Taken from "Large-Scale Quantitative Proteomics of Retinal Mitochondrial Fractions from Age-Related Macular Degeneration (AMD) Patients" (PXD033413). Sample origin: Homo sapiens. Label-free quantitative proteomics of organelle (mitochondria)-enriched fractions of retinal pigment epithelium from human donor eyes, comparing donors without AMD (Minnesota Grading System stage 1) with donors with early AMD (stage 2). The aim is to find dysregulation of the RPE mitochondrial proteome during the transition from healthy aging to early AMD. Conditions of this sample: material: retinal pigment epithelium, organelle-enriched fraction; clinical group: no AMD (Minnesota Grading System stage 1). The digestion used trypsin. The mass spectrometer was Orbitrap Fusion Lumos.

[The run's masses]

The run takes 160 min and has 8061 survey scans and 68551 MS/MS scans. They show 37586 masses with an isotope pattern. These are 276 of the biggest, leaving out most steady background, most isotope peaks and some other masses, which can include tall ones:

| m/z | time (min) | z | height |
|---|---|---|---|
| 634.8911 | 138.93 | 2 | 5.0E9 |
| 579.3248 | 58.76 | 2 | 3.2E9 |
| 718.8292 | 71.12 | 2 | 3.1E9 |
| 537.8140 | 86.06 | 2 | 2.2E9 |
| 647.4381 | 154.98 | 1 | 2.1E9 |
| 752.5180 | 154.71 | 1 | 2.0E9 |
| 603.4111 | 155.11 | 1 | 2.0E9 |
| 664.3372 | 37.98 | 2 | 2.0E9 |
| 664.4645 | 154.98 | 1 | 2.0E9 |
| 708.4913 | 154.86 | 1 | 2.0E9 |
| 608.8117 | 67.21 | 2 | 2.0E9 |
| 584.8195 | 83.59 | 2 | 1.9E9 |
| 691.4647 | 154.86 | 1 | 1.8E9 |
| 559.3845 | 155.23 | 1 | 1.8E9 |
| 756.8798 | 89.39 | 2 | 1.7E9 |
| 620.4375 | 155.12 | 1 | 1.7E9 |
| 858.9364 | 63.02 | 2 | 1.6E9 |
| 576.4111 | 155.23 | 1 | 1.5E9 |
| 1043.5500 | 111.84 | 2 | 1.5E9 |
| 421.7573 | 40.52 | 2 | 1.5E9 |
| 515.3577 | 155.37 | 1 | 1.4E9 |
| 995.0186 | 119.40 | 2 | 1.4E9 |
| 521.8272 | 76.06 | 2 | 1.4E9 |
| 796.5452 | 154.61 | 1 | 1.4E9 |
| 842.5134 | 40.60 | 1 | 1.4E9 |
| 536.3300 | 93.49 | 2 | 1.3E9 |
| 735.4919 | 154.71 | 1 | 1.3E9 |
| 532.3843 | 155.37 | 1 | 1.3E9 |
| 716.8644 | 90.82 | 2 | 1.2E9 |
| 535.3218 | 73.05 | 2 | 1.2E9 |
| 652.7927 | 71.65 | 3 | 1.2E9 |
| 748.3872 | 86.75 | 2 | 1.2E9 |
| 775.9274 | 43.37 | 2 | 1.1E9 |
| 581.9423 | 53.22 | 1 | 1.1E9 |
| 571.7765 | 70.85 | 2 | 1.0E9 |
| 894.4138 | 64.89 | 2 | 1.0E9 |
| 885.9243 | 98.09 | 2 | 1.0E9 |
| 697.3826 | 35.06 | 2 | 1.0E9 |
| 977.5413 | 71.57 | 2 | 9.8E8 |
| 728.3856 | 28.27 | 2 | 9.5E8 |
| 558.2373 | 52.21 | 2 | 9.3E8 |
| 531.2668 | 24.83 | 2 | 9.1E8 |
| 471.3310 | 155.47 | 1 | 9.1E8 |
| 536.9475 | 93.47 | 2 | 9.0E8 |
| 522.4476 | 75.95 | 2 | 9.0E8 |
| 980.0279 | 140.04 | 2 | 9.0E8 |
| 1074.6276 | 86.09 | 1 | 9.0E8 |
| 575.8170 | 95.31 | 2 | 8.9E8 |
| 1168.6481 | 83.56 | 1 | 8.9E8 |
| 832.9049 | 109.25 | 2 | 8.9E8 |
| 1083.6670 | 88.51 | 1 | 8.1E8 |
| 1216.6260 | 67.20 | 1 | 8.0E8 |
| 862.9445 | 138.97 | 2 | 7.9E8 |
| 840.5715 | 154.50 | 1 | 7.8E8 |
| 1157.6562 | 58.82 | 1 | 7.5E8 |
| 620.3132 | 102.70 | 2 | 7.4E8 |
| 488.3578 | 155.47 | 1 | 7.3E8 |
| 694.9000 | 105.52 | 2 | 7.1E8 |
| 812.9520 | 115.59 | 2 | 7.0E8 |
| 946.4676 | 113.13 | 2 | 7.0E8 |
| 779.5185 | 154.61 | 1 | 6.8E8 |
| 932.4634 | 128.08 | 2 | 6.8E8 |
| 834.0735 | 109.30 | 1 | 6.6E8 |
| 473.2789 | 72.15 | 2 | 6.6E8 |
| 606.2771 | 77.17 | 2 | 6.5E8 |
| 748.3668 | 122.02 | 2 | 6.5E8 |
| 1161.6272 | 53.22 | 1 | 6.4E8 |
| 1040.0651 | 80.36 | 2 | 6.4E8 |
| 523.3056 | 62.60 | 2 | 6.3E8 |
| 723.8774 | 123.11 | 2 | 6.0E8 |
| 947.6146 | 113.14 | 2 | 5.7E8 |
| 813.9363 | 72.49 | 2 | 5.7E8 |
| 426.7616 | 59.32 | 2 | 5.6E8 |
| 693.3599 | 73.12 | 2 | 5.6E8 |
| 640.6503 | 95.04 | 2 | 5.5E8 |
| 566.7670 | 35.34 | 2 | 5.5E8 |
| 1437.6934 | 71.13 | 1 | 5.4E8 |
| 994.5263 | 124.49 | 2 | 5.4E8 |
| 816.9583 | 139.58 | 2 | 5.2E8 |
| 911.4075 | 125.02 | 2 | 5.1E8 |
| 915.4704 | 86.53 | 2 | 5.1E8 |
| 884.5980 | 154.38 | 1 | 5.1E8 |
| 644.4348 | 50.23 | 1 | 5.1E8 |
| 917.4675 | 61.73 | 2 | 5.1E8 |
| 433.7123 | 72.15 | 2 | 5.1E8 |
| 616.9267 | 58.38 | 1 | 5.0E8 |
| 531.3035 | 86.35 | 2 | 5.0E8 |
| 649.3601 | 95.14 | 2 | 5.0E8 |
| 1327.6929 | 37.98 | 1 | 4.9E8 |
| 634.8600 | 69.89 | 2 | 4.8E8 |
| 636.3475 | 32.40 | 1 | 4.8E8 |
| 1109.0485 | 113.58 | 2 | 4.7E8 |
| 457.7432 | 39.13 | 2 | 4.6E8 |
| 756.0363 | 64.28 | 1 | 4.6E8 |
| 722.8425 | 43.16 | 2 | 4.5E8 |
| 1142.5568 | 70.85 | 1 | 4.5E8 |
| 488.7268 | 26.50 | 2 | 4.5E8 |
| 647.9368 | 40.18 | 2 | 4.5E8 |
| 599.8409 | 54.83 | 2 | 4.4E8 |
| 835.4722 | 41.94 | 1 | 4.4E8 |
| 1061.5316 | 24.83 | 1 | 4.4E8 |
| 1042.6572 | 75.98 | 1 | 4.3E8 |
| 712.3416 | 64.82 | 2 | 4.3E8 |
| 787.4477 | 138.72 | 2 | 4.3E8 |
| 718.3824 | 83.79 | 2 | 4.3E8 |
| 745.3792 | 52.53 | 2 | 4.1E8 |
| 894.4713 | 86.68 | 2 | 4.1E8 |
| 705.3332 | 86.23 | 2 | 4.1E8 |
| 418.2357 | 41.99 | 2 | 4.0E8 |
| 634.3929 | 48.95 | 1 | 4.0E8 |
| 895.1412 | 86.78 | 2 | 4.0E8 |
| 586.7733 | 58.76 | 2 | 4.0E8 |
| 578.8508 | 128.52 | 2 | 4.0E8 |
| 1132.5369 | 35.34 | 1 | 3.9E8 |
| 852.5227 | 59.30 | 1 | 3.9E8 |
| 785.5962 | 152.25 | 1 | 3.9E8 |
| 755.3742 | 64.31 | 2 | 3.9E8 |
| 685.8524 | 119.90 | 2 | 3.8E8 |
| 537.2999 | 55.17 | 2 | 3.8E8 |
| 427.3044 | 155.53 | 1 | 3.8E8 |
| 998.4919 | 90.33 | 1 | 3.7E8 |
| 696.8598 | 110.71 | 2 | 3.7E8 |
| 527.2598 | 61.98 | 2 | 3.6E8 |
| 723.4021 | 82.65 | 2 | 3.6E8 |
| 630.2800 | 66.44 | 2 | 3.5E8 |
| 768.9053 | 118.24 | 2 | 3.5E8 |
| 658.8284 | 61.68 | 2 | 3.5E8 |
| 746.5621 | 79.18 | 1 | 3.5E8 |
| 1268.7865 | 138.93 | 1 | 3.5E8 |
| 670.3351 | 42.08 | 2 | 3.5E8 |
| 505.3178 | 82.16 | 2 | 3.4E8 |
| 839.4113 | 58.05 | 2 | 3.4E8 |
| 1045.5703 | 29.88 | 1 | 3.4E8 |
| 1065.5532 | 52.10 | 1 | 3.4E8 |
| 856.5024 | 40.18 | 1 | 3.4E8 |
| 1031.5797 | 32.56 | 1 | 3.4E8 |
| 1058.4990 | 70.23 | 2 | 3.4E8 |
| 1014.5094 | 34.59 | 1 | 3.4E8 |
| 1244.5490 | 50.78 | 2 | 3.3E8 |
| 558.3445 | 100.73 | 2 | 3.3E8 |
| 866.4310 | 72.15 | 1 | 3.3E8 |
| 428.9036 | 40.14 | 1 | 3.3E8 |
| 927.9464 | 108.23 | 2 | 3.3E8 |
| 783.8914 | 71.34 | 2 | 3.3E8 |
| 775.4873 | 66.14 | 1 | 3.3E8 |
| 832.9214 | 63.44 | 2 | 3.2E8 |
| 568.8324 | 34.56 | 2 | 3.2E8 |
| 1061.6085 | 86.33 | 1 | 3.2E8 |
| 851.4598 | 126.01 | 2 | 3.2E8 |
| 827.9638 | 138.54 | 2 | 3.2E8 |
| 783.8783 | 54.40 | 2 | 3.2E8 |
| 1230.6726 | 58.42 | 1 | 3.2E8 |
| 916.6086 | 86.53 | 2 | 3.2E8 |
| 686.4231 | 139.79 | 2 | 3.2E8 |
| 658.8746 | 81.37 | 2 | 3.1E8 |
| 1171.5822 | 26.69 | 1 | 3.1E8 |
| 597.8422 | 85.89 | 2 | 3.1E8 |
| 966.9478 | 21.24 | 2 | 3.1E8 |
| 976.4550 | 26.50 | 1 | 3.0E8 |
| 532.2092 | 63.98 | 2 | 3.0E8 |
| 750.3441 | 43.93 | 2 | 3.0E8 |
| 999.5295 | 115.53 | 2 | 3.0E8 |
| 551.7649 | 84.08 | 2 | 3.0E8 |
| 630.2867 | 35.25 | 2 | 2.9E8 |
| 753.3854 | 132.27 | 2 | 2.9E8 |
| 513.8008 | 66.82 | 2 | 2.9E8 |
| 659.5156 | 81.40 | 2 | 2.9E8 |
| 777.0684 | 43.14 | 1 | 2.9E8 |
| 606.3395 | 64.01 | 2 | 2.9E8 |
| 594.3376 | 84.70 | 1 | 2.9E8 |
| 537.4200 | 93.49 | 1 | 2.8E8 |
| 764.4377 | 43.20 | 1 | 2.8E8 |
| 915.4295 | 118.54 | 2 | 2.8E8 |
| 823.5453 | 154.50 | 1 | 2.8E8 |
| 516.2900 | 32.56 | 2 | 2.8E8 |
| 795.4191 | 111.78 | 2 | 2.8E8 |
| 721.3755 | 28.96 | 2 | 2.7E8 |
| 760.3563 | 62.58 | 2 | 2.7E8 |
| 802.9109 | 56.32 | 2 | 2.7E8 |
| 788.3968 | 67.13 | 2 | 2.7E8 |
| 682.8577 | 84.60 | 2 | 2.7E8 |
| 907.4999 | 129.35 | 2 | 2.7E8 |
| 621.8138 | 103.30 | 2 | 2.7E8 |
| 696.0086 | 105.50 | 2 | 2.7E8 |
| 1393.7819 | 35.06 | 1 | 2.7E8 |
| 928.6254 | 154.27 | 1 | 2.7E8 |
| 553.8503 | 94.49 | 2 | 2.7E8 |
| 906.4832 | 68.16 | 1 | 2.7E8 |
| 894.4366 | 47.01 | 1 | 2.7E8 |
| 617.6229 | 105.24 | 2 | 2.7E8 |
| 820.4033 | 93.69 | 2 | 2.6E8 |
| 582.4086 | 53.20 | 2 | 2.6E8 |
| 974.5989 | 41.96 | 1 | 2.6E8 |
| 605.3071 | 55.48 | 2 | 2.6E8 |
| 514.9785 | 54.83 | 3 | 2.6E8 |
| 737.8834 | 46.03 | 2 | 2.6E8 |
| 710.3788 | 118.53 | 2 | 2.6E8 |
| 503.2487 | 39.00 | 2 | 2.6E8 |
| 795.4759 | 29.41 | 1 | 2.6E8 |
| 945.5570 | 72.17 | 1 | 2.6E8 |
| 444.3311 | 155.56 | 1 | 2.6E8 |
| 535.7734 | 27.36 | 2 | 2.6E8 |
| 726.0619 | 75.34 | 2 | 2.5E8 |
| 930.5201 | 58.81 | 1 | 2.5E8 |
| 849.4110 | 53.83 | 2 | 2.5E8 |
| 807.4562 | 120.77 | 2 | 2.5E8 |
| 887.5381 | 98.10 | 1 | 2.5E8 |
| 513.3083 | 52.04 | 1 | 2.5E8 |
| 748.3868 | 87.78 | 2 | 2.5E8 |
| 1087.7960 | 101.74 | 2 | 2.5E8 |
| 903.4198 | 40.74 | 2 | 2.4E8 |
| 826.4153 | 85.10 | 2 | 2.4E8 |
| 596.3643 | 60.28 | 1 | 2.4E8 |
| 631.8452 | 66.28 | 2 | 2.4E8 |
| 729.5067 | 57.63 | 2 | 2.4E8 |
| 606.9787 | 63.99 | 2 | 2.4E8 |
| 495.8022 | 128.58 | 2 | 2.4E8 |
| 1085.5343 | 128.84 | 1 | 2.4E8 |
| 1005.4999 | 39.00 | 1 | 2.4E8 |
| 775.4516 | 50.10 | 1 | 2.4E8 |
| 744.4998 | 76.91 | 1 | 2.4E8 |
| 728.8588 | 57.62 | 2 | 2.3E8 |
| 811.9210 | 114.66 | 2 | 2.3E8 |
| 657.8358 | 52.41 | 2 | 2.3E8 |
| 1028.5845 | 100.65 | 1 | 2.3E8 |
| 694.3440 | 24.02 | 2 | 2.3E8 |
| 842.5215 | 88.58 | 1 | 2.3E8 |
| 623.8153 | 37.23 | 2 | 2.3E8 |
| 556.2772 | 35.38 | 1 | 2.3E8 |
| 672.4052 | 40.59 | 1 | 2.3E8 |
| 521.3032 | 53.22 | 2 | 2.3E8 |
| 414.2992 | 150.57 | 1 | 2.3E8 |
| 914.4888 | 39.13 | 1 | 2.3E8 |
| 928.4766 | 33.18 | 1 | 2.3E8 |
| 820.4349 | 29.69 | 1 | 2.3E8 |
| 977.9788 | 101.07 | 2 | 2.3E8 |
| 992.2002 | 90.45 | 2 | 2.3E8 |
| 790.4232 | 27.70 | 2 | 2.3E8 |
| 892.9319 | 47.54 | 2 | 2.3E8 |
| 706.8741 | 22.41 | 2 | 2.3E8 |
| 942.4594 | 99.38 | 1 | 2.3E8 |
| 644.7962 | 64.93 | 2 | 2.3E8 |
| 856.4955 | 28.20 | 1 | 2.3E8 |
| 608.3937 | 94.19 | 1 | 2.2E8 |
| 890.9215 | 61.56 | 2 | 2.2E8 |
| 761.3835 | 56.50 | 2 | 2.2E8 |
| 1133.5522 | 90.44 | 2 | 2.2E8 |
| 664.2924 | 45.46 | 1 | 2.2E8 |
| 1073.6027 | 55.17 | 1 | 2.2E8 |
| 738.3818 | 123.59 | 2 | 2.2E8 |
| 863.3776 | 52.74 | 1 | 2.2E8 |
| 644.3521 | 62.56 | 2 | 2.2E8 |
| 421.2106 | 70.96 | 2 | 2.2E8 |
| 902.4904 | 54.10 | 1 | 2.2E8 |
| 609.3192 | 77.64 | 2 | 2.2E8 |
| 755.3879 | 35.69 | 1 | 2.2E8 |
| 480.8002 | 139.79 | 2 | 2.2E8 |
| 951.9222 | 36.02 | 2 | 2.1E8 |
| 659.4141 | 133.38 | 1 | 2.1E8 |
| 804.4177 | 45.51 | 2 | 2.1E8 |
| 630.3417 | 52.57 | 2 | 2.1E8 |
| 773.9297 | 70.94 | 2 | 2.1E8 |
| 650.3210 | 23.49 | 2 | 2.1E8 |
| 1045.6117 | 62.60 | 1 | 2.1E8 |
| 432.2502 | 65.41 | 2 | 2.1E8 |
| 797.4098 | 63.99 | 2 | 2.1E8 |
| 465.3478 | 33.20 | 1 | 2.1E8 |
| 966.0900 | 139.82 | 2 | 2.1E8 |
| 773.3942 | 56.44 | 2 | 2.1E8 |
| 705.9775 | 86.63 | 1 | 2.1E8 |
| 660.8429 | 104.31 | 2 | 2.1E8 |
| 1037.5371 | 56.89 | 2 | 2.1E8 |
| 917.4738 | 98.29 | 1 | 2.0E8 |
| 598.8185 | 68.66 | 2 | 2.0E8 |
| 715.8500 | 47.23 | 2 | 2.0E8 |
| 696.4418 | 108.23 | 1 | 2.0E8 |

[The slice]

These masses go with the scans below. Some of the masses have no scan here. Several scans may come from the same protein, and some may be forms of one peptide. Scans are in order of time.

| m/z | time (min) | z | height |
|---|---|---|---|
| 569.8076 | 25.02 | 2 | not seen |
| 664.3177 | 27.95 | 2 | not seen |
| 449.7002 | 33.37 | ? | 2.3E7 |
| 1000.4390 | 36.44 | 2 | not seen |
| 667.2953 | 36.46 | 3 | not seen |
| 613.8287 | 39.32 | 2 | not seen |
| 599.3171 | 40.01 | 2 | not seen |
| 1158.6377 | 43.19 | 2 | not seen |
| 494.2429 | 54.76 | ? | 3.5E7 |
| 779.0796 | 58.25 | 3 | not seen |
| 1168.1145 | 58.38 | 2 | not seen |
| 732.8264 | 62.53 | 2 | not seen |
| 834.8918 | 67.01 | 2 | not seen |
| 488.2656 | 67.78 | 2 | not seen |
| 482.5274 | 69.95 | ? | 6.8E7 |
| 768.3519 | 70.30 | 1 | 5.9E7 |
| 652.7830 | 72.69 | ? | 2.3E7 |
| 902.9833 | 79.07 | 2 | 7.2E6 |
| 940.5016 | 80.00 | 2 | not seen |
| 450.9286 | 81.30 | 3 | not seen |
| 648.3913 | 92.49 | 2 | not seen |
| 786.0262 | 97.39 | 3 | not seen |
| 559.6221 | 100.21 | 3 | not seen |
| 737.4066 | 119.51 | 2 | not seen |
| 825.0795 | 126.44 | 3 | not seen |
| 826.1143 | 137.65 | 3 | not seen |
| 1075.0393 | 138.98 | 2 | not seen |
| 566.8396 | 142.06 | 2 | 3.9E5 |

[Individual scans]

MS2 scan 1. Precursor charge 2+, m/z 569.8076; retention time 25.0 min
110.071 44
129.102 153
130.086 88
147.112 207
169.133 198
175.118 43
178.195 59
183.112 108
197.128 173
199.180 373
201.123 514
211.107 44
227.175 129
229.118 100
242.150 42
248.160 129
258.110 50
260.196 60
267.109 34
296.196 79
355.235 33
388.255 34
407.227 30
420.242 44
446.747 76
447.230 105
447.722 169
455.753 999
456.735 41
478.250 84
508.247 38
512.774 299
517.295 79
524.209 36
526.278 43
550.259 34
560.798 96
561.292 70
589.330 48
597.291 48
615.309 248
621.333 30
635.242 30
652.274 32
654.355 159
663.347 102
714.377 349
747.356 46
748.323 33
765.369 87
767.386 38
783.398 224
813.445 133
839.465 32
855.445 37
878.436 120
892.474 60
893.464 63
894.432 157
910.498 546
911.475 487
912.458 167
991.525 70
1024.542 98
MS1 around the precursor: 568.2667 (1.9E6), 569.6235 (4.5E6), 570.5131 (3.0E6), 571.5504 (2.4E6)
Possible peptides: {"EVPVVHTETK": "99%"}
From: Band 4.1-like protein 3 (EPB41L3, Q9Y2J2)
Peaks accounted for:
H immonium 110.071
y1-H2O 129.102
y1-NH3 130.086
y1 147.112
int(VP-CO) 169.133
int(VP) 197.128
a2 201.123
b2-H2O 211.107
b2 229.118
y2 248.160
int(VPV) 296.196
y7 2+ 407.227
y8-H2O 2+ 446.747
y8 2+ 455.753
y4 478.250
parent-H2O 2+ 560.798
parent-NH3 2+ 561.292
y5 615.309
int(PVVHTE) 663.347
y6 714.377
y7 813.445
y8-NH3 893.464
y8 910.498

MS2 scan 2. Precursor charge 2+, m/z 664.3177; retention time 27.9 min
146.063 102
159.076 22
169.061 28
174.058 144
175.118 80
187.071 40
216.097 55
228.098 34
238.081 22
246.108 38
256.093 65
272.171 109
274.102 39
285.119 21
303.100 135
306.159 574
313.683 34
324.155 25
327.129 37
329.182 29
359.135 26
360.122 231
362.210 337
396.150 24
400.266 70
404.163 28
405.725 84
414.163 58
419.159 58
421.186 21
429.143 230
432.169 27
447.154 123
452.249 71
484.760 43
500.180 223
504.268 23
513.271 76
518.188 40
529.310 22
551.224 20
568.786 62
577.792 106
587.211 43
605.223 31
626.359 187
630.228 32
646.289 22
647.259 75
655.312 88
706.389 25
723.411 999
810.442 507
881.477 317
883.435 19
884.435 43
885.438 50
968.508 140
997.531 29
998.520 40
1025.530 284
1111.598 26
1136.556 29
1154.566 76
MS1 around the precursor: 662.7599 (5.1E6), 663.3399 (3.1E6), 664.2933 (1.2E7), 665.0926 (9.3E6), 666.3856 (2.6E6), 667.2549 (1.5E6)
Possible peptides: {"[+42.0106]-MEGSASPPEKPR": "99%"}
From: Proton-coupled folate transporter (SLC46A1, Q96NT5)
Peaks accounted for:
a1 146.063
int(SA) 159.076
int(EG-H2O) 169.061
b1 174.058
y1 175.118
int(EG) 187.071
int(GSA) 216.097
int(SAS-H2O) 228.098
int(SAS) 246.108
int(EGS-H2O) 256.093
y2 272.171
int(EGS) 274.102
b2 303.100
int(PPE) 324.155
b3 360.122
y6 2+ 362.210
y3 400.266
y7 2+ 405.725
a4 419.159
b4-H2O 429.143
b4 447.154
int(PPEK) 452.249
y9 2+ 484.760
b5-H2O 500.180
y10-H2O 2+ 504.268
y10 2+ 513.271
b5 518.188
y4 529.310
y11-H2O 2+ 568.786
y11 2+ 577.792
b6-H2O 587.211
b6 605.223
y5 626.359
parent-H2O 2+ 655.312
y6-NH3 706.389
y6 723.411
y7 810.442
y8 881.477
y9 968.508
y10 1025.530
y11-H2O 1136.556

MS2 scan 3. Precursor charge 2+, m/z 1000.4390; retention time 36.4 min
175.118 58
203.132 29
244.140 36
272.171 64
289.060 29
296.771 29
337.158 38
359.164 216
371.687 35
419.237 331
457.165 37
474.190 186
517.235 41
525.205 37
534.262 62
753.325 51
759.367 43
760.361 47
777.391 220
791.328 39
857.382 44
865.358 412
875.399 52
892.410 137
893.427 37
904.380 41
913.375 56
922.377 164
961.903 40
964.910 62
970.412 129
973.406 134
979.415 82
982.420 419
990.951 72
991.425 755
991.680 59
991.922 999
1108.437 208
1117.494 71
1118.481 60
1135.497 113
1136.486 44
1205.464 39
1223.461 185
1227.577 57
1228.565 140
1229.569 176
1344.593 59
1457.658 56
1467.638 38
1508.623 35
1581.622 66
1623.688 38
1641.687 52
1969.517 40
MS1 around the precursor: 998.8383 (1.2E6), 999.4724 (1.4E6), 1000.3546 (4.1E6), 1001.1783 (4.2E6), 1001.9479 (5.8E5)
Possible peptides: {"SRDDLYDQDDSRDFPR": "99%"}
From: Lipolysis-stimulated lipoprotein receptor (LSR, Q86X29)
Peaks accounted for:
y1 175.118
b2 244.140
y2 272.171
b3 359.164
y3 419.237
b4-NH3 457.165
b4 474.190
y4-NH3 517.235
y4 534.262
y6-NH3 760.361
y6 777.391
b7 865.358
y7-NH3 875.399
y7 892.410
b15-H2O 2+ 904.380
b15 2+ 913.375
parent-H2O 2+ 991.425
parent-NH3 2+ 991.922
b9 1108.437
y9-H2O 1117.494
y9-NH3 1118.481
y9 1135.497
b10-H2O 1205.464
b10 1223.461
b13 1581.622
y13-H2O 1623.688
y13 1641.687

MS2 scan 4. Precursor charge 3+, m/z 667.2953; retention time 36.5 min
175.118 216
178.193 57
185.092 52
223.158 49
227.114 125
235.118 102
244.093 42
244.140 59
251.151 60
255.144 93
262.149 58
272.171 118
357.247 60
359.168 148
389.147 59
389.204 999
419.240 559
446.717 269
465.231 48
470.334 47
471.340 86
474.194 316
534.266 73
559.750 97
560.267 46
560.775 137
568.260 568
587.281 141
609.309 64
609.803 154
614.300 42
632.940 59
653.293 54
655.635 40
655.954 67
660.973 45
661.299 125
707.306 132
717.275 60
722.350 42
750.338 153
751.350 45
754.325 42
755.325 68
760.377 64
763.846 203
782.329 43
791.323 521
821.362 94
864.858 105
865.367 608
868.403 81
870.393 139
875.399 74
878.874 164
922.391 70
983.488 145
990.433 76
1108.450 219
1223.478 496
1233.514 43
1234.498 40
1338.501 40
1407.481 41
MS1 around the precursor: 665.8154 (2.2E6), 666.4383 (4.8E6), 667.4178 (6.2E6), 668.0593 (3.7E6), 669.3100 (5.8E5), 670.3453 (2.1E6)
The same neutral mass as scan 3, at another charge and at about the same time. Recurring here: that scan's b4, b7, b9, b10, y1, y2, y3 and y4.
Possible peptides: {"SRDDLYDQDDSRDFPR": "99%"}
From: Lipolysis-stimulated lipoprotein receptor (LSR, Q86X29)
Peaks accounted for:
y1 175.118
b2-NH3 227.114
int(DQ) 244.093
b2 244.140
y2-NH3 255.144
y2 272.171
b3 359.168
y6 2+ 389.204
y3 419.240
y7 2+ 446.717
b4 474.194
y4 534.266
y9-NH3 2+ 559.750
y9 2+ 568.260
b5 587.281
parent-H2O 3+ 661.299
y11 2+ 707.306
a6 722.350
b6 750.338
y6-NH3 760.377
y12 2+ 763.846
b13 2+ 791.323
y13 2+ 821.362
b14 2+ 864.858
b7 865.367
y7-NH3 875.399
y14 2+ 878.874
y8-NH3 990.433
b9 1108.450
b10 1223.478
y10-NH3 1233.514

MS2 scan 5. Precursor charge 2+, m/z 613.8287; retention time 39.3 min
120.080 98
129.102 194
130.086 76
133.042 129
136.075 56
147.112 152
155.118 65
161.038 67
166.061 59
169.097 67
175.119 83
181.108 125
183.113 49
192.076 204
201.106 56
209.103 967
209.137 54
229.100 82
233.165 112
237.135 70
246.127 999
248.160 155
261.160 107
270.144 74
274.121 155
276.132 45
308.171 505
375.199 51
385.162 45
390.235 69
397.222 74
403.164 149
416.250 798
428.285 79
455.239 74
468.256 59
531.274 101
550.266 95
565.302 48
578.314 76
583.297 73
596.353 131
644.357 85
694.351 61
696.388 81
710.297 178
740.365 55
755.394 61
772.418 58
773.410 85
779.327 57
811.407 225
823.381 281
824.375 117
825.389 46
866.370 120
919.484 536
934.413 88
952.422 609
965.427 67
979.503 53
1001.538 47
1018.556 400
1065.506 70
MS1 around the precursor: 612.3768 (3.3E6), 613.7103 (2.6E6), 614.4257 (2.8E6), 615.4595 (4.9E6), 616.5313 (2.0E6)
Possible peptides: {"AHVFQIDPATK": "99%"}
From: Homer protein homolog 3 (HOMER3, Q9NSC5)
Peaks accounted for:
F immonium 120.080
y1-H2O 129.102
y1-NH3 130.086
y1 147.112
int(PA) 169.097
a2 181.108
b2 209.103
int(HV-CO) 209.137
int(HV) 237.135
y2 248.160
int(PAT) 270.144
int(FQ) 276.132
b3 308.171
int(VFQ) 375.199
y4 416.250
b4 455.239
y5 531.274
y10 2+ 578.314
b5 583.297
y6 644.357
b6 696.388
y7-NH3 755.394
y7 772.418
b7 811.407
y8 919.484
b9 979.503
y9 1018.556
Apparently also in the isolation window: C[+57.0215]IELC[+57.0215]C[+57.0215]GSVK, 2+, precursor 613.27. Ions: b2 274.121, y4 390.235, b3 403.164, y5 550.266, y6 710.297, y7 823.381, y8 952.422, y9 1065.506

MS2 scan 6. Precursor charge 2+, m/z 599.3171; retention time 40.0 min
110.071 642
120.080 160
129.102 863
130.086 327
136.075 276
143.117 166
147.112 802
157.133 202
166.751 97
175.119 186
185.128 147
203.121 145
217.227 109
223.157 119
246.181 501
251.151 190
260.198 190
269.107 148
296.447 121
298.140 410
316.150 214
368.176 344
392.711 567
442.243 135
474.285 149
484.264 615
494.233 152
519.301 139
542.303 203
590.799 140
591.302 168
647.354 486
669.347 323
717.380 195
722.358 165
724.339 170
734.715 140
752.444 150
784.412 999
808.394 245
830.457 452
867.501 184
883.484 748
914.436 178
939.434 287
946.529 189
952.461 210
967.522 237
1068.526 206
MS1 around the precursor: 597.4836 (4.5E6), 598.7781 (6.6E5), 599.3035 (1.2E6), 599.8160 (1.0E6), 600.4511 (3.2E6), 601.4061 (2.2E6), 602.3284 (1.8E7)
Possible peptides: {"VMHLQDVEVK": "99%"}
From: E3 ubiquitin-protein ligase TRIM4 (TRIM4, Q9C037)
Peaks accounted for:
H immonium 110.071
y1-H2O 129.102
y1-NH3 130.086
y1 147.112
a2 203.121
y2 246.181
b3 368.176
y4 474.285
y8 2+ 484.264
int(HLQD) 494.233
parent-NH3 2+ 590.799
b5-H2O 591.302
y6 717.380
b6 724.339
y7 830.457
b8 952.461
y8 967.522

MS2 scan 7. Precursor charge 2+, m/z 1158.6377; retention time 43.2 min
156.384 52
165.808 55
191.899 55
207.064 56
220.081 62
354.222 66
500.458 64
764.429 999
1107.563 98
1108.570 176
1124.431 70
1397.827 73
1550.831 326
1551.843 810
Possible peptides: no peptide assigned

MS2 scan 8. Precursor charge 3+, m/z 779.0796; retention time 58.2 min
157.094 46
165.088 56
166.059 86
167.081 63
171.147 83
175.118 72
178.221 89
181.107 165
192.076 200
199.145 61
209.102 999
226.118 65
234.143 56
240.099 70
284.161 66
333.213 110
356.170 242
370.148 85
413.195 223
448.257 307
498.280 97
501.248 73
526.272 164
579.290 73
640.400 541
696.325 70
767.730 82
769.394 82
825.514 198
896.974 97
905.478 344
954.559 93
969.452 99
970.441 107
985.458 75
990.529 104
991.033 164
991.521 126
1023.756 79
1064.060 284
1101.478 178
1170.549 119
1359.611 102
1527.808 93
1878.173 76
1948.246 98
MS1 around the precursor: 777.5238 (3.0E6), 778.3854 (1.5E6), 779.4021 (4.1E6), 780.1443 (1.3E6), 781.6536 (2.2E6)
Possible peptides: {"AHFGLPSVEAEDKEGKPPISVK": "90%"}
From: AP-1 complex subunit mu-1 (AP1M1, Q9BXS5)
Peaks accounted for:
a2 181.107
b2 209.102
int(PSV) 284.161
y3 333.213
b3 356.170
b4 413.195
a5 498.280
b5 526.272
y6 640.400
y8 825.514
y17 2+ 905.478
y9 954.559
y19 2+ 990.529
y19 2+ iso1 991.033
y20 2+ 1064.060

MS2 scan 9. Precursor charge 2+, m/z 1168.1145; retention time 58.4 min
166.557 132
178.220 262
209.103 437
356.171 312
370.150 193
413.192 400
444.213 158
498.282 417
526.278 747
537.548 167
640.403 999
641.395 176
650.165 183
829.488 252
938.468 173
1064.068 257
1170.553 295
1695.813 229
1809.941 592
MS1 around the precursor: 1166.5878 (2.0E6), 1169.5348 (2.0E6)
The same neutral mass as scan 8, at another charge and at about the same time. Shared peaks include that scan's b2, b3, b4, b5, y6 and y20 2+.
Possible peptides: {"AHFGLPSVEAEDKEGKPPISVK": "90%"}
From: AP-1 complex subunit mu-1 (AP1M1, Q9BXS5)
Peaks accounted for:
b2 209.103
b3 356.171
b4 413.192
a5 498.282
b5 526.278
y6 640.403
b9 938.468
y20 2+ 1064.068
b16 1695.813
y17 1809.941

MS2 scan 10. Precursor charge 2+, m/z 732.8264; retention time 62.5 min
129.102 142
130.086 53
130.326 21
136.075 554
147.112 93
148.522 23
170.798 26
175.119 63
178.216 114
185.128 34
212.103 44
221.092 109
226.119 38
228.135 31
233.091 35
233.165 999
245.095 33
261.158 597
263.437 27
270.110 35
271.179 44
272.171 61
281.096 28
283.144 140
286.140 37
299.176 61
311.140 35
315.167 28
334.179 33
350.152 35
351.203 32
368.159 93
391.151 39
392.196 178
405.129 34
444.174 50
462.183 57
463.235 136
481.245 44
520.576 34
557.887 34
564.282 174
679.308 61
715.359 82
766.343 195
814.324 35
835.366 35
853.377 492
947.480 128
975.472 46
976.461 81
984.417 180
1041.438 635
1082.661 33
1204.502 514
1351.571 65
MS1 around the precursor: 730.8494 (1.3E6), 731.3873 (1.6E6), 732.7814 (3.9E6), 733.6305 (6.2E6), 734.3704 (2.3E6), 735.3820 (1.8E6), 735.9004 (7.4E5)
Possible peptides: {"LFYGMSSDTAMNK": "99%"}
From: GMP reductase 1 (GMPR, P36959)
Peaks accounted for:
y1-H2O 129.102
y1-NH3 130.086
Y immonium 136.075
y1 147.112
int(YG) 221.092
a2 233.165
b2 261.158
int(FY-CO) 283.144
int(FY) 311.140
int(FYG) 368.159
y3 392.196
y4 463.235
b4 481.245
y5 564.282
y6 679.308
y7 766.343
y8-H2O 835.366
y8 853.377
y9 984.417
y10 1041.438
b11 1204.502
y12 1351.571

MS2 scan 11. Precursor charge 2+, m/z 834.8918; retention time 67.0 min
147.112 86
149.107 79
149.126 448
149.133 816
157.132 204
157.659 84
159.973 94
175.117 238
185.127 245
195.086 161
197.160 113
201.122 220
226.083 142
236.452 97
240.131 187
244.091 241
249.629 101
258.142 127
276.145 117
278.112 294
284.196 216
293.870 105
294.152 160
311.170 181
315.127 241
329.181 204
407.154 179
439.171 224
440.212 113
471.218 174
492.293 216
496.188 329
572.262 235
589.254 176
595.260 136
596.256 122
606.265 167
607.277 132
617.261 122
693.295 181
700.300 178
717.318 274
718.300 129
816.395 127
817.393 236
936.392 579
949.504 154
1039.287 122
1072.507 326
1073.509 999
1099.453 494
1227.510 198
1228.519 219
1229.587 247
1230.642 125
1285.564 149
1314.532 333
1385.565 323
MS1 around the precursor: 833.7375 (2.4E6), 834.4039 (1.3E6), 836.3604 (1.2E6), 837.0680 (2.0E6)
Possible peptides: {"ALVASQYGWSGNMER": "99%"}
From: Endoplasmin (HSP90B1, P14625) (or a close relative)
Peaks accounted for:
a2 157.132
y1 175.117
b2 185.127
int(VAS-H2O) 240.131
int(VAS) 258.142
b3 284.196
y5 606.265
y6 693.295
y8 936.392
y9 1099.453
y10 1227.510
y10 iso1 1228.519
y11 1314.532
y12 1385.565

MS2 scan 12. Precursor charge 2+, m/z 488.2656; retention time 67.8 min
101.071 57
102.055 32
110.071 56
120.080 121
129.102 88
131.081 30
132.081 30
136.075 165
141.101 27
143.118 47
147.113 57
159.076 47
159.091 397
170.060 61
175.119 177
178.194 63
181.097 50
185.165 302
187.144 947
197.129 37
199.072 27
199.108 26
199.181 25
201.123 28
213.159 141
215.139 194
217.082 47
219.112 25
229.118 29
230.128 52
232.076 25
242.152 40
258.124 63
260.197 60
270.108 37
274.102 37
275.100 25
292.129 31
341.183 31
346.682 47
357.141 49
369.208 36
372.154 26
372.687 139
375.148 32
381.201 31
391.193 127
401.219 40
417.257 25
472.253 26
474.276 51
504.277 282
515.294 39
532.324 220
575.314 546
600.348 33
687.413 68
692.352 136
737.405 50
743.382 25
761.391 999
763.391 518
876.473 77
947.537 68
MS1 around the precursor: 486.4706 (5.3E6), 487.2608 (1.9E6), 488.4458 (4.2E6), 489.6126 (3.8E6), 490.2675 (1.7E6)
Possible peptides: {"TLWALSER": "99%"}
From: WW domain-containing oxidoreductase (WWOX, Q9NZC7)
Peaks accounted for:
E immonium 102.055
W immonium 159.091
y1 175.119
a2 187.144
b2-H2O 197.129
int(SE-H2O) 199.072
int(LS) 201.123
b2 215.139
int(SE) 217.082
int(WA-CO) 230.128
int(WA) 258.124
y6-NH3 2+ 372.687
y6 2+ 381.201
y3 391.193
b3 401.219
b4 472.253
y4 504.277
y5 575.314
y6-H2O 743.382
y6 761.391
Apparently also in the isolation window: VLAC[+57.0215]PFLR, 2+, precursor 488.27. Ions: b2 213.159, y4 532.324, y5 692.352, y6 763.391, y7 876.473

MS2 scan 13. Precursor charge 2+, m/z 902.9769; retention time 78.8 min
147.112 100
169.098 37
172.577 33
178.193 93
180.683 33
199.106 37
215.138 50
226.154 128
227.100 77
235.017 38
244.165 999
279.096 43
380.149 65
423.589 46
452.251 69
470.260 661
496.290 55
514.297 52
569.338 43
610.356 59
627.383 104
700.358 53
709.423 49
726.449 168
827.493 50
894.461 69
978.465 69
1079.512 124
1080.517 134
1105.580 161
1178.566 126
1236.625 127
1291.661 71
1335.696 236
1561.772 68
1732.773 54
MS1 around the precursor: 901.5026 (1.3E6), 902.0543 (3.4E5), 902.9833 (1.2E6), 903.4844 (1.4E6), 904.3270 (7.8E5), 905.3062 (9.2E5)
Possible peptides: {"KGINTLVTYDMVPEPK": "99%"}
From: Cytochrome c oxidase subunit 5A, mitochondrial (COX5A, P20674)
Peaks accounted for:
y1 147.112
b2-NH3 169.098
int(PE-CO) 199.106
int(TL) 215.138
y2-H2O 226.154
int(PE) 227.100
y2 244.165
int(YD) 279.096
y4-H2O 452.251
y4 470.260
b5-H2O 496.290
b5 514.297
y5 569.338
b6-NH3 610.356
b6 627.383
y6 700.358
b7-NH3 709.423
b7 726.449
b8 827.493
parent-NH3 2+ 894.461
y8 978.465
y9 1079.512
y9 iso1 1080.517
b10 1105.580
y10 1178.566
b11 1236.625
y11 1291.661
b12 1335.696
b14 1561.772

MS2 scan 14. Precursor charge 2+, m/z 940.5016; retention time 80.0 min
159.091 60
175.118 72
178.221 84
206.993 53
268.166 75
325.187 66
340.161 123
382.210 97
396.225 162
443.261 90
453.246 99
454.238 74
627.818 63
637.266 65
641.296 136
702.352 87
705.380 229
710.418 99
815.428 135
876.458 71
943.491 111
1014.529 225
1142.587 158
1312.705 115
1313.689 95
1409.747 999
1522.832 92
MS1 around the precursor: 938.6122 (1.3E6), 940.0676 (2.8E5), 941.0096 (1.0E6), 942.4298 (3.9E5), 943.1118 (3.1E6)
Possible peptides: {"AAAGSLPGLQAQLAQAEQR": "99%"}
From: FYVE and coiled-coil domain-containing protein 1 (FYCO1, Q9BQS8)
Peaks accounted for:
y1 175.118
int(LPG) 268.166
b5-H2O 340.161
int(PGLQ) 396.225
b6-H2O 453.246
y6 702.352
y13 2+ 705.380
y7 815.428
y8 943.491
y9 1014.529
y10 1142.587
y12 1312.705
y13 1409.747
y14 1522.832

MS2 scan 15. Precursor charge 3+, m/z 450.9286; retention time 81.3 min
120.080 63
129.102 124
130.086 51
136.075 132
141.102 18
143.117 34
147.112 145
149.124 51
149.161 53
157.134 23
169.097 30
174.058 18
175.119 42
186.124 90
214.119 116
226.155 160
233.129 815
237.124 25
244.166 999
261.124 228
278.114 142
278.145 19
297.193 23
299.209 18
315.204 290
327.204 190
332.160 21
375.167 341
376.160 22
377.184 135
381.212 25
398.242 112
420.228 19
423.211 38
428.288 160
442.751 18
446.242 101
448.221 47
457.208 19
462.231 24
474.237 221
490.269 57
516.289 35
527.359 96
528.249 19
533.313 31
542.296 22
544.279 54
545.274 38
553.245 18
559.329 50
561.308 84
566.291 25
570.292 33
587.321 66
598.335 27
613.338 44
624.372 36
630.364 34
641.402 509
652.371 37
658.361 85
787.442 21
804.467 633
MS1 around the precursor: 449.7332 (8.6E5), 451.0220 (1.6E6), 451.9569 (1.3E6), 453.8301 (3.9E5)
Possible peptides: {"NIANSLPNVALPK": "95%"}
From: Calcium-dependent secretion activator 2 (CADPS2, Q86UW7)
Peaks accounted for:
y1-H2O 129.102
y1-NH3 130.086
y1 147.112
y2-H2O 226.155
y2 244.166
int(NVAL) 398.242
y4 428.288
y5 527.359
b6 613.338
y6-NH3 624.372
y6 641.402

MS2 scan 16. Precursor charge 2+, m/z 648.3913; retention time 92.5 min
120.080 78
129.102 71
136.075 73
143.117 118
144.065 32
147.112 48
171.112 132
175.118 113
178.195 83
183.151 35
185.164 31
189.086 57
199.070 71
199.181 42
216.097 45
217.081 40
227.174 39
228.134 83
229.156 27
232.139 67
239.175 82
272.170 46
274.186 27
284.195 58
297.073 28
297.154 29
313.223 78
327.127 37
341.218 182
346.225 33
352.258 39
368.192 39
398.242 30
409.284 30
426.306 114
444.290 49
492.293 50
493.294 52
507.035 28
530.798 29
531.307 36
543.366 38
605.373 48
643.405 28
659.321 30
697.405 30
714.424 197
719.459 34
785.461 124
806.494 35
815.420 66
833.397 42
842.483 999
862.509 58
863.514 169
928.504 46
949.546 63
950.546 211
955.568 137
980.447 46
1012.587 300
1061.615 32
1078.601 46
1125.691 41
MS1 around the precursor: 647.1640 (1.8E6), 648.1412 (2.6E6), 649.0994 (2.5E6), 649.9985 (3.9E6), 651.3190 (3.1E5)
Possible peptides: {"GLLGIGAGNVAVVR": "99%"}
From: Major facilitator superfamily domain-containing protein 8 (MFSD8, Q8NHS3)
Peaks accounted for:
a2 143.117
b2 171.112
y1 175.118
int(LL-CO) 199.181
int(LL) 227.174
int(GIG) 228.134
y2 274.186
b3 284.195
a4 313.223
b4 341.218
y4 444.290
y5 543.366
y7-NH3 697.405
y7 714.424
y8 785.461
y9 842.483
y10 955.568
y11 1012.587
Apparently also in the isolation window: DTQSGSLLFIGR, 2+, precursor 647.34. Ions: b2 217.081, y2 232.139, y4 492.293, y5 605.373, y8 862.509, y9 949.546

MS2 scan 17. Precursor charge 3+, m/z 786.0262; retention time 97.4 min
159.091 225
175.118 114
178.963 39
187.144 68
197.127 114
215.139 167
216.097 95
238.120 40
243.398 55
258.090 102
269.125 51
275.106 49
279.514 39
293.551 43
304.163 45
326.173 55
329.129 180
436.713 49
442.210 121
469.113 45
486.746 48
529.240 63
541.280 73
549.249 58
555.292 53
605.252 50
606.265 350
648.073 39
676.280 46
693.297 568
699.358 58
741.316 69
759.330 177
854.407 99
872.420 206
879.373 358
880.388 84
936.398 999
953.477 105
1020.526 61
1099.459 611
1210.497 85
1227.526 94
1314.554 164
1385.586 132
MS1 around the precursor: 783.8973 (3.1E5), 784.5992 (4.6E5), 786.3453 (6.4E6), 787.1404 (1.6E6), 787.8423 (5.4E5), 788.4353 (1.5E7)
Relative to scan 11, the neutral mass is about 687.29 Da heavier. The peaks in common include that scan's y1, y5, y6, y8, y9, y10, y11 and y12. Shifted by that mass: that scan's b2 to 872.420 (b8 here).
Possible peptides: {"LTESPC[+57.0215]ALVASQYGWSGNMER": "99%"}
From: Endoplasmin (HSP90B1, P14625)
Peaks accounted for:
W immonium 159.091
y1 175.118
a2 187.144
b2-H2O 197.127
b2 215.139
int(SQ) 216.097
int(PC[+57.0215]) 258.090
y2 304.163
b3-H2O 326.173
int(PC[+57.0215]A) 329.129
int(PC[+57.0215]AL) 442.210
int(PC[+57.0215]ALV) 541.280
y4 549.249
y10-H2O 2+ 605.252
y5 606.265
y6-NH3 676.280
y6 693.297
b7-H2O 741.316
b7 759.330
b8-H2O 854.407
b8 872.420
y7 879.373
y8 936.398
b9-H2O 953.477
y9 1099.459
y10-NH3 1210.497
y10 1227.526
y11 1314.554
y12 1385.586

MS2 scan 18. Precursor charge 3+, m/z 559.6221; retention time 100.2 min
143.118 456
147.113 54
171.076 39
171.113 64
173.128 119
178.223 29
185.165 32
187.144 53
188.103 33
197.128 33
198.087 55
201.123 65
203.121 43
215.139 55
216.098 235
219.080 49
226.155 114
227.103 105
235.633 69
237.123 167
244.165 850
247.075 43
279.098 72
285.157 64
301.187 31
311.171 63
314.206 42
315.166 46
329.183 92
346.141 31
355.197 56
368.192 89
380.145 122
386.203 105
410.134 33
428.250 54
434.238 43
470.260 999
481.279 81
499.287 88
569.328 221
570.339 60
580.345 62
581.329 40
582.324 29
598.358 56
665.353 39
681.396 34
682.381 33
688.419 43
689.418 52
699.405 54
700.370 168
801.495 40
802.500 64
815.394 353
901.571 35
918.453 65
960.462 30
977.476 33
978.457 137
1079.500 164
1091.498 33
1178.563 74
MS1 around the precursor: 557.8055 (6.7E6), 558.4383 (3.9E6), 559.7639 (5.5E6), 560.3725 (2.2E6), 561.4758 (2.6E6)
Relative to scan 13, this peptide measures about 128.09 Da lighter. The peaks in common include scan 13's y1, y2, y4, y5, y6, y8, y9 and y10. Shifted by that mass: scan 13's b5 to 386.203 (b4 here), b6 to 499.287 (b5 here), b7 to 598.358 (b6 here), b8 to 699.405 (b7 here).
Possible peptides: {"GINTLVTYDMVPEPK": "99%"}
From: Cytochrome c oxidase subunit 5A, mitochondrial (COX5A, P20674)
Peaks accounted for:
a2 143.118
y1 147.113
b2 171.113
int(VT-CO) 173.128
int(TL-CO) 187.144
int(NT-CO) 188.103
int(VP) 197.128
int(NT-H2O) 198.087
int(VT) 201.123
int(TL) 215.139
int(NT) 216.098
int(DM-CO) 219.080
y2-H2O 226.155
int(PE) 227.103
y4 2+ 235.633
y2 244.165
int(DM) 247.075
int(YD) 279.098
b3 285.157
int(INT-H2O) 311.171
int(TLV) 314.206
int(INT) 329.183
int(DMV) 346.141
y3-H2O 355.197
b4-H2O 368.192
int(TYD) 380.145
b4 386.203
int(YDM) 410.134
int(NTLV) 428.250
y4 470.260
b5-H2O 481.279
b5 499.287
y5 569.328
b6-H2O 580.345
b6-NH3 581.329
b6 598.358
b7-H2O 681.396
b7-NH3 682.381
b7 699.405
y6 700.370
y7 815.394
b9-NH3 960.462
y8 978.457
y9 1079.500
b10-NH3 1091.498
y10 1178.563

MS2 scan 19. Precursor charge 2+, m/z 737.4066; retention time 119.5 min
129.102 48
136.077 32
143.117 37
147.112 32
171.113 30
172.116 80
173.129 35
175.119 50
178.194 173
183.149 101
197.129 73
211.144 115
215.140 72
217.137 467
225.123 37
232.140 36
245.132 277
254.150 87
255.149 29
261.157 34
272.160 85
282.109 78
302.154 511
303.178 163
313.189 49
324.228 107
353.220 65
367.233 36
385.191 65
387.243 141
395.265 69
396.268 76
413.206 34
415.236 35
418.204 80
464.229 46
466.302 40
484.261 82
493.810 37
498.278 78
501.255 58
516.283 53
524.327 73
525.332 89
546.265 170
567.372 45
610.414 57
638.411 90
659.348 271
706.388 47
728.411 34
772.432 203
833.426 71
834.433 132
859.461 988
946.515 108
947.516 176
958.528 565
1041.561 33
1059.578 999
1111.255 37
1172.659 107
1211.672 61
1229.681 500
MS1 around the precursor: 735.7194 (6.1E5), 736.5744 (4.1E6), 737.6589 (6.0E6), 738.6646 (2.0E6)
Possible peptides: {"MLGLTVSLIQDAGR": "99%"}
From: Peptidyl-tRNA hydrolase 2, mitochondrial (PTRH2, Q9Y3E5)
Peaks accounted for:
int(LG-CO) 143.117
int(LG) 171.113
y1 175.119
int(LT-H2O) 197.129
int(LT) 215.140
a2 217.137
y2 232.140
b2 245.132
int(GLT-H2O) 254.150
int(GLT) 272.160
b3 302.154
y3 303.178
a4 387.243
b4 415.236
y4 418.204
b5-H2O 498.278
b5 516.283
y5 546.265
y6 659.348
parent-H2O 2+ 728.411
y7 772.432
y8 859.461
y9 958.528
y10-H2O 1041.561
y10 1059.578
y11 1172.659
y12-H2O 1211.672
y12 1229.681
Apparently also in the isolation window: DSPLLLQQISAMR, 2+, precursor 736.40. Ions: b4 413.206, y4 464.229, y7 833.426, y8 946.515

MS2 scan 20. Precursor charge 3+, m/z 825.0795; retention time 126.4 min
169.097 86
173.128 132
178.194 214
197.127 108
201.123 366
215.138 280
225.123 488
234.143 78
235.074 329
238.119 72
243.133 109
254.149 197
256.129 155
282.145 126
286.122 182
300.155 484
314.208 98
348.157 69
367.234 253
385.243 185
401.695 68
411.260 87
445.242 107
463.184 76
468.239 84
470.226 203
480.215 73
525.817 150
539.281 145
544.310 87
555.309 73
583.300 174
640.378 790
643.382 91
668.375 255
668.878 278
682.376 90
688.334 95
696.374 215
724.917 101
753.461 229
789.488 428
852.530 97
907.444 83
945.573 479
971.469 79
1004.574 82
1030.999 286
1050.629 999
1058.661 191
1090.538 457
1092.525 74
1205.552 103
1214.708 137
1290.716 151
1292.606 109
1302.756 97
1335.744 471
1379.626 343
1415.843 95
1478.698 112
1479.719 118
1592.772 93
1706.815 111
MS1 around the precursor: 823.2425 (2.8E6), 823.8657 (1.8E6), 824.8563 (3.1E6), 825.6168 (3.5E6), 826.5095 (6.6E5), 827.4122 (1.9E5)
Possible peptides: {"ELGIPASVDLVSSDPSHMVASFSK": "99%"}
From: Striatin (STRN, O43815)
Peaks accounted for:
a2 215.138
b2-H2O 225.123
y2 234.143
int(PAS-H2O) 238.119
b2 243.133
int(PAS) 256.129
b3-H2O 282.145
b3 300.155
y4 468.239
int(PASVD) 470.226
y5 539.281
b7 668.375
y20 2+ 1030.999
y10 1090.538
y11 1205.552
y12 1292.606
y13 1379.626
y14 1478.698
y16 1706.815
Apparently also in the isolation window: TVIPGMPTVIPPGLTR, 2+, precursor 824.97. Ions: b2 201.123, b3 314.208, b4 411.260, y6 640.378, b7 696.374, y7 753.461, y8 852.530, y10 1050.629, y13 1335.744

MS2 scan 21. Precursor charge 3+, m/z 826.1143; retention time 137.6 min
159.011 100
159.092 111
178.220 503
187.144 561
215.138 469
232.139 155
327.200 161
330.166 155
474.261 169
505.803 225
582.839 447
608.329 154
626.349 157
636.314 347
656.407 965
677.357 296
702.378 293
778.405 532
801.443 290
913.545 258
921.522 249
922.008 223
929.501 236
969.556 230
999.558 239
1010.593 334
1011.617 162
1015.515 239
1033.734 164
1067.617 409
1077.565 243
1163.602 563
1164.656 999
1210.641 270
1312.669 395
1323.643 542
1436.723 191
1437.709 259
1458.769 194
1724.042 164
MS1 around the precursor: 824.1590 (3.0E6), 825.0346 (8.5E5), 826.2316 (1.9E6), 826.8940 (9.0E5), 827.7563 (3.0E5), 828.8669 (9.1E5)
Possible peptides: {"APSPPWPPQGPLSPGPGSLPLSIAR": "90%"}
From: Myelin regulatory factor (MYRF, Q9Y2G1)
Peaks accounted for:
W immonium 159.092
y10 2+ 505.803
y12 2+ 582.839
y13 2+ 626.349
b6 636.314
y6 656.407
y9 913.545
y10 1010.593
b10 1015.515
y11 1067.617
y12 1164.656
b13 1312.669

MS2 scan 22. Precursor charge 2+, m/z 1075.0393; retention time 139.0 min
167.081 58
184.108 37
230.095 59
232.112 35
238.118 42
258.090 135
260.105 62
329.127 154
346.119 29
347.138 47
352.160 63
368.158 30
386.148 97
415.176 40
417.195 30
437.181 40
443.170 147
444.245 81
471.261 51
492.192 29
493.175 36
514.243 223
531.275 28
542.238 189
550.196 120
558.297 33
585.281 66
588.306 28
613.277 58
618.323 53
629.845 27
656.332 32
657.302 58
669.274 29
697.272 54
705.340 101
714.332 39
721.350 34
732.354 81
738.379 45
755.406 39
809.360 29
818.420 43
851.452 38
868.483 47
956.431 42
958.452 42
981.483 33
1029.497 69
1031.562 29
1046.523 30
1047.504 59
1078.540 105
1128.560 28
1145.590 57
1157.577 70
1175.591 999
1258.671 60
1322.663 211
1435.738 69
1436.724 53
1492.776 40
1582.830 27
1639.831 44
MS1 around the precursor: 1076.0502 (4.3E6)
Possible peptides: {"IVGNSGLNIYNLYAPC[+57.0215]AGGVP": "90%"}
From: Lysosomal protective protein (CTSA, P10619)
Peaks accounted for:
b5 471.261
y7 657.302
b8-NH3 738.379
b8 755.406
b9-NH3 851.452
b9 868.483
b10 1031.562
b11-NH3 1128.560
b11 1145.590
b12 1258.671
b14 1492.776

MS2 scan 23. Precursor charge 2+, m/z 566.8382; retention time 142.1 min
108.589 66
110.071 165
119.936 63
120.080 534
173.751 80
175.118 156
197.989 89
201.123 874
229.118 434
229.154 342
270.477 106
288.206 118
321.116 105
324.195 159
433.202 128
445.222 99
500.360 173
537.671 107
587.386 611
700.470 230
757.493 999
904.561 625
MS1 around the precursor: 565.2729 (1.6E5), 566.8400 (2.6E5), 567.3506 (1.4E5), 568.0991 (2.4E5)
Possible peptides: {"DLFGLSVLIR": "99%"}
From: Long-chain fatty acid transport protein 1 (SLC27A1, Q6PCB7)
Peaks accounted for:
F immonium 120.080
y1 175.118
a2 201.123
b2 229.118
y2 288.206
b4 433.202
y4 500.360
y5 587.386
y6 700.470
y7 757.493
y8 904.561

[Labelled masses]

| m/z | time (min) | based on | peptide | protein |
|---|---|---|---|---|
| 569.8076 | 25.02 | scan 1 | EVPVVHTETK | EPB41L3 |
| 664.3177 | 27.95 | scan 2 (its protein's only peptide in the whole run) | [+42.0106]-MEGSASPPEKPR | SLC46A1 (rests on one peptide) |
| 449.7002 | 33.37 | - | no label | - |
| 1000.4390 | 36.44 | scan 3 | SRDDLYDQDDSRDFPR | LSR |
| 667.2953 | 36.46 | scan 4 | SRDDLYDQDDSRDFPR | LSR |
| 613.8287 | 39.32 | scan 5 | AHVFQIDPATK | HOMER3 |
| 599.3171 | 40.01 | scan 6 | VMHLQDVEVK | TRIM4 |
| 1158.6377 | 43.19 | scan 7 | no label | - |
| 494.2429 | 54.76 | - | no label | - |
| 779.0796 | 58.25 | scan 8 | AHFGLPSVEAEDKEGKPPISVK | AP1M1 |
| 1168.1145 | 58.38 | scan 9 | AHFGLPSVEAEDKEGKPPISVK | AP1M1 |
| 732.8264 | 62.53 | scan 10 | LFYGMSSDTAMNK | GMPR |
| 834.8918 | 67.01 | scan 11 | ALVASQYGWSGNMER | HSP90B1 (or a close relative) |
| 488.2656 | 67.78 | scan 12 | TLWALSER | WWOX |
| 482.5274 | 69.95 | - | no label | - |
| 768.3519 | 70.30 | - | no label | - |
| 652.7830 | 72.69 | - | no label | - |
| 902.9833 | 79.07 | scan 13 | KGINTLVTYDMVPEPK | COX5A |
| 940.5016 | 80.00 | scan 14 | AAAGSLPGLQAQLAQAEQR | FYCO1 |
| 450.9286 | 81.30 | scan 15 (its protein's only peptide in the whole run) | NIANSLPNVALPK | CADPS2 (rests on one peptide) |
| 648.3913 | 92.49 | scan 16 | GLLGIGAGNVAVVR | MFSD8 |
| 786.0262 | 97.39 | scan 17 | LTESPC[+57.0215]ALVASQYGWSGNMER | HSP90B1 |
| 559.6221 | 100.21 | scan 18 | GINTLVTYDMVPEPK | COX5A |
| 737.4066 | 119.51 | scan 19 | MLGLTVSLIQDAGR | PTRH2 |
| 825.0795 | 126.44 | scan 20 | ELGIPASVDLVSSDPSHMVASFSK | STRN |
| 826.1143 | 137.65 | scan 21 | APSPPWPPQGPLSPGPGSLPLSIAR | MYRF |
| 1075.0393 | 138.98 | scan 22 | IVGNSGLNIYNLYAPC[+57.0215]AGGVP | CTSA |
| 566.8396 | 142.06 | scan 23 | DLFGLSVLIR | SLC27A1 |

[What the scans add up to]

- Scans 11 and 17: 2 peptides of Endoplasmin (HSP90B1, P14625). These scans cover residues 640-660 of its 803 residues. 1 of the peptides could also come from a close relative.
- Scans 13 and 18: 2 peptides of Cytochrome c oxidase subunit 5A, mitochondrial (COX5A, P20674). These scans cover residues 72-87 of its 150 residues.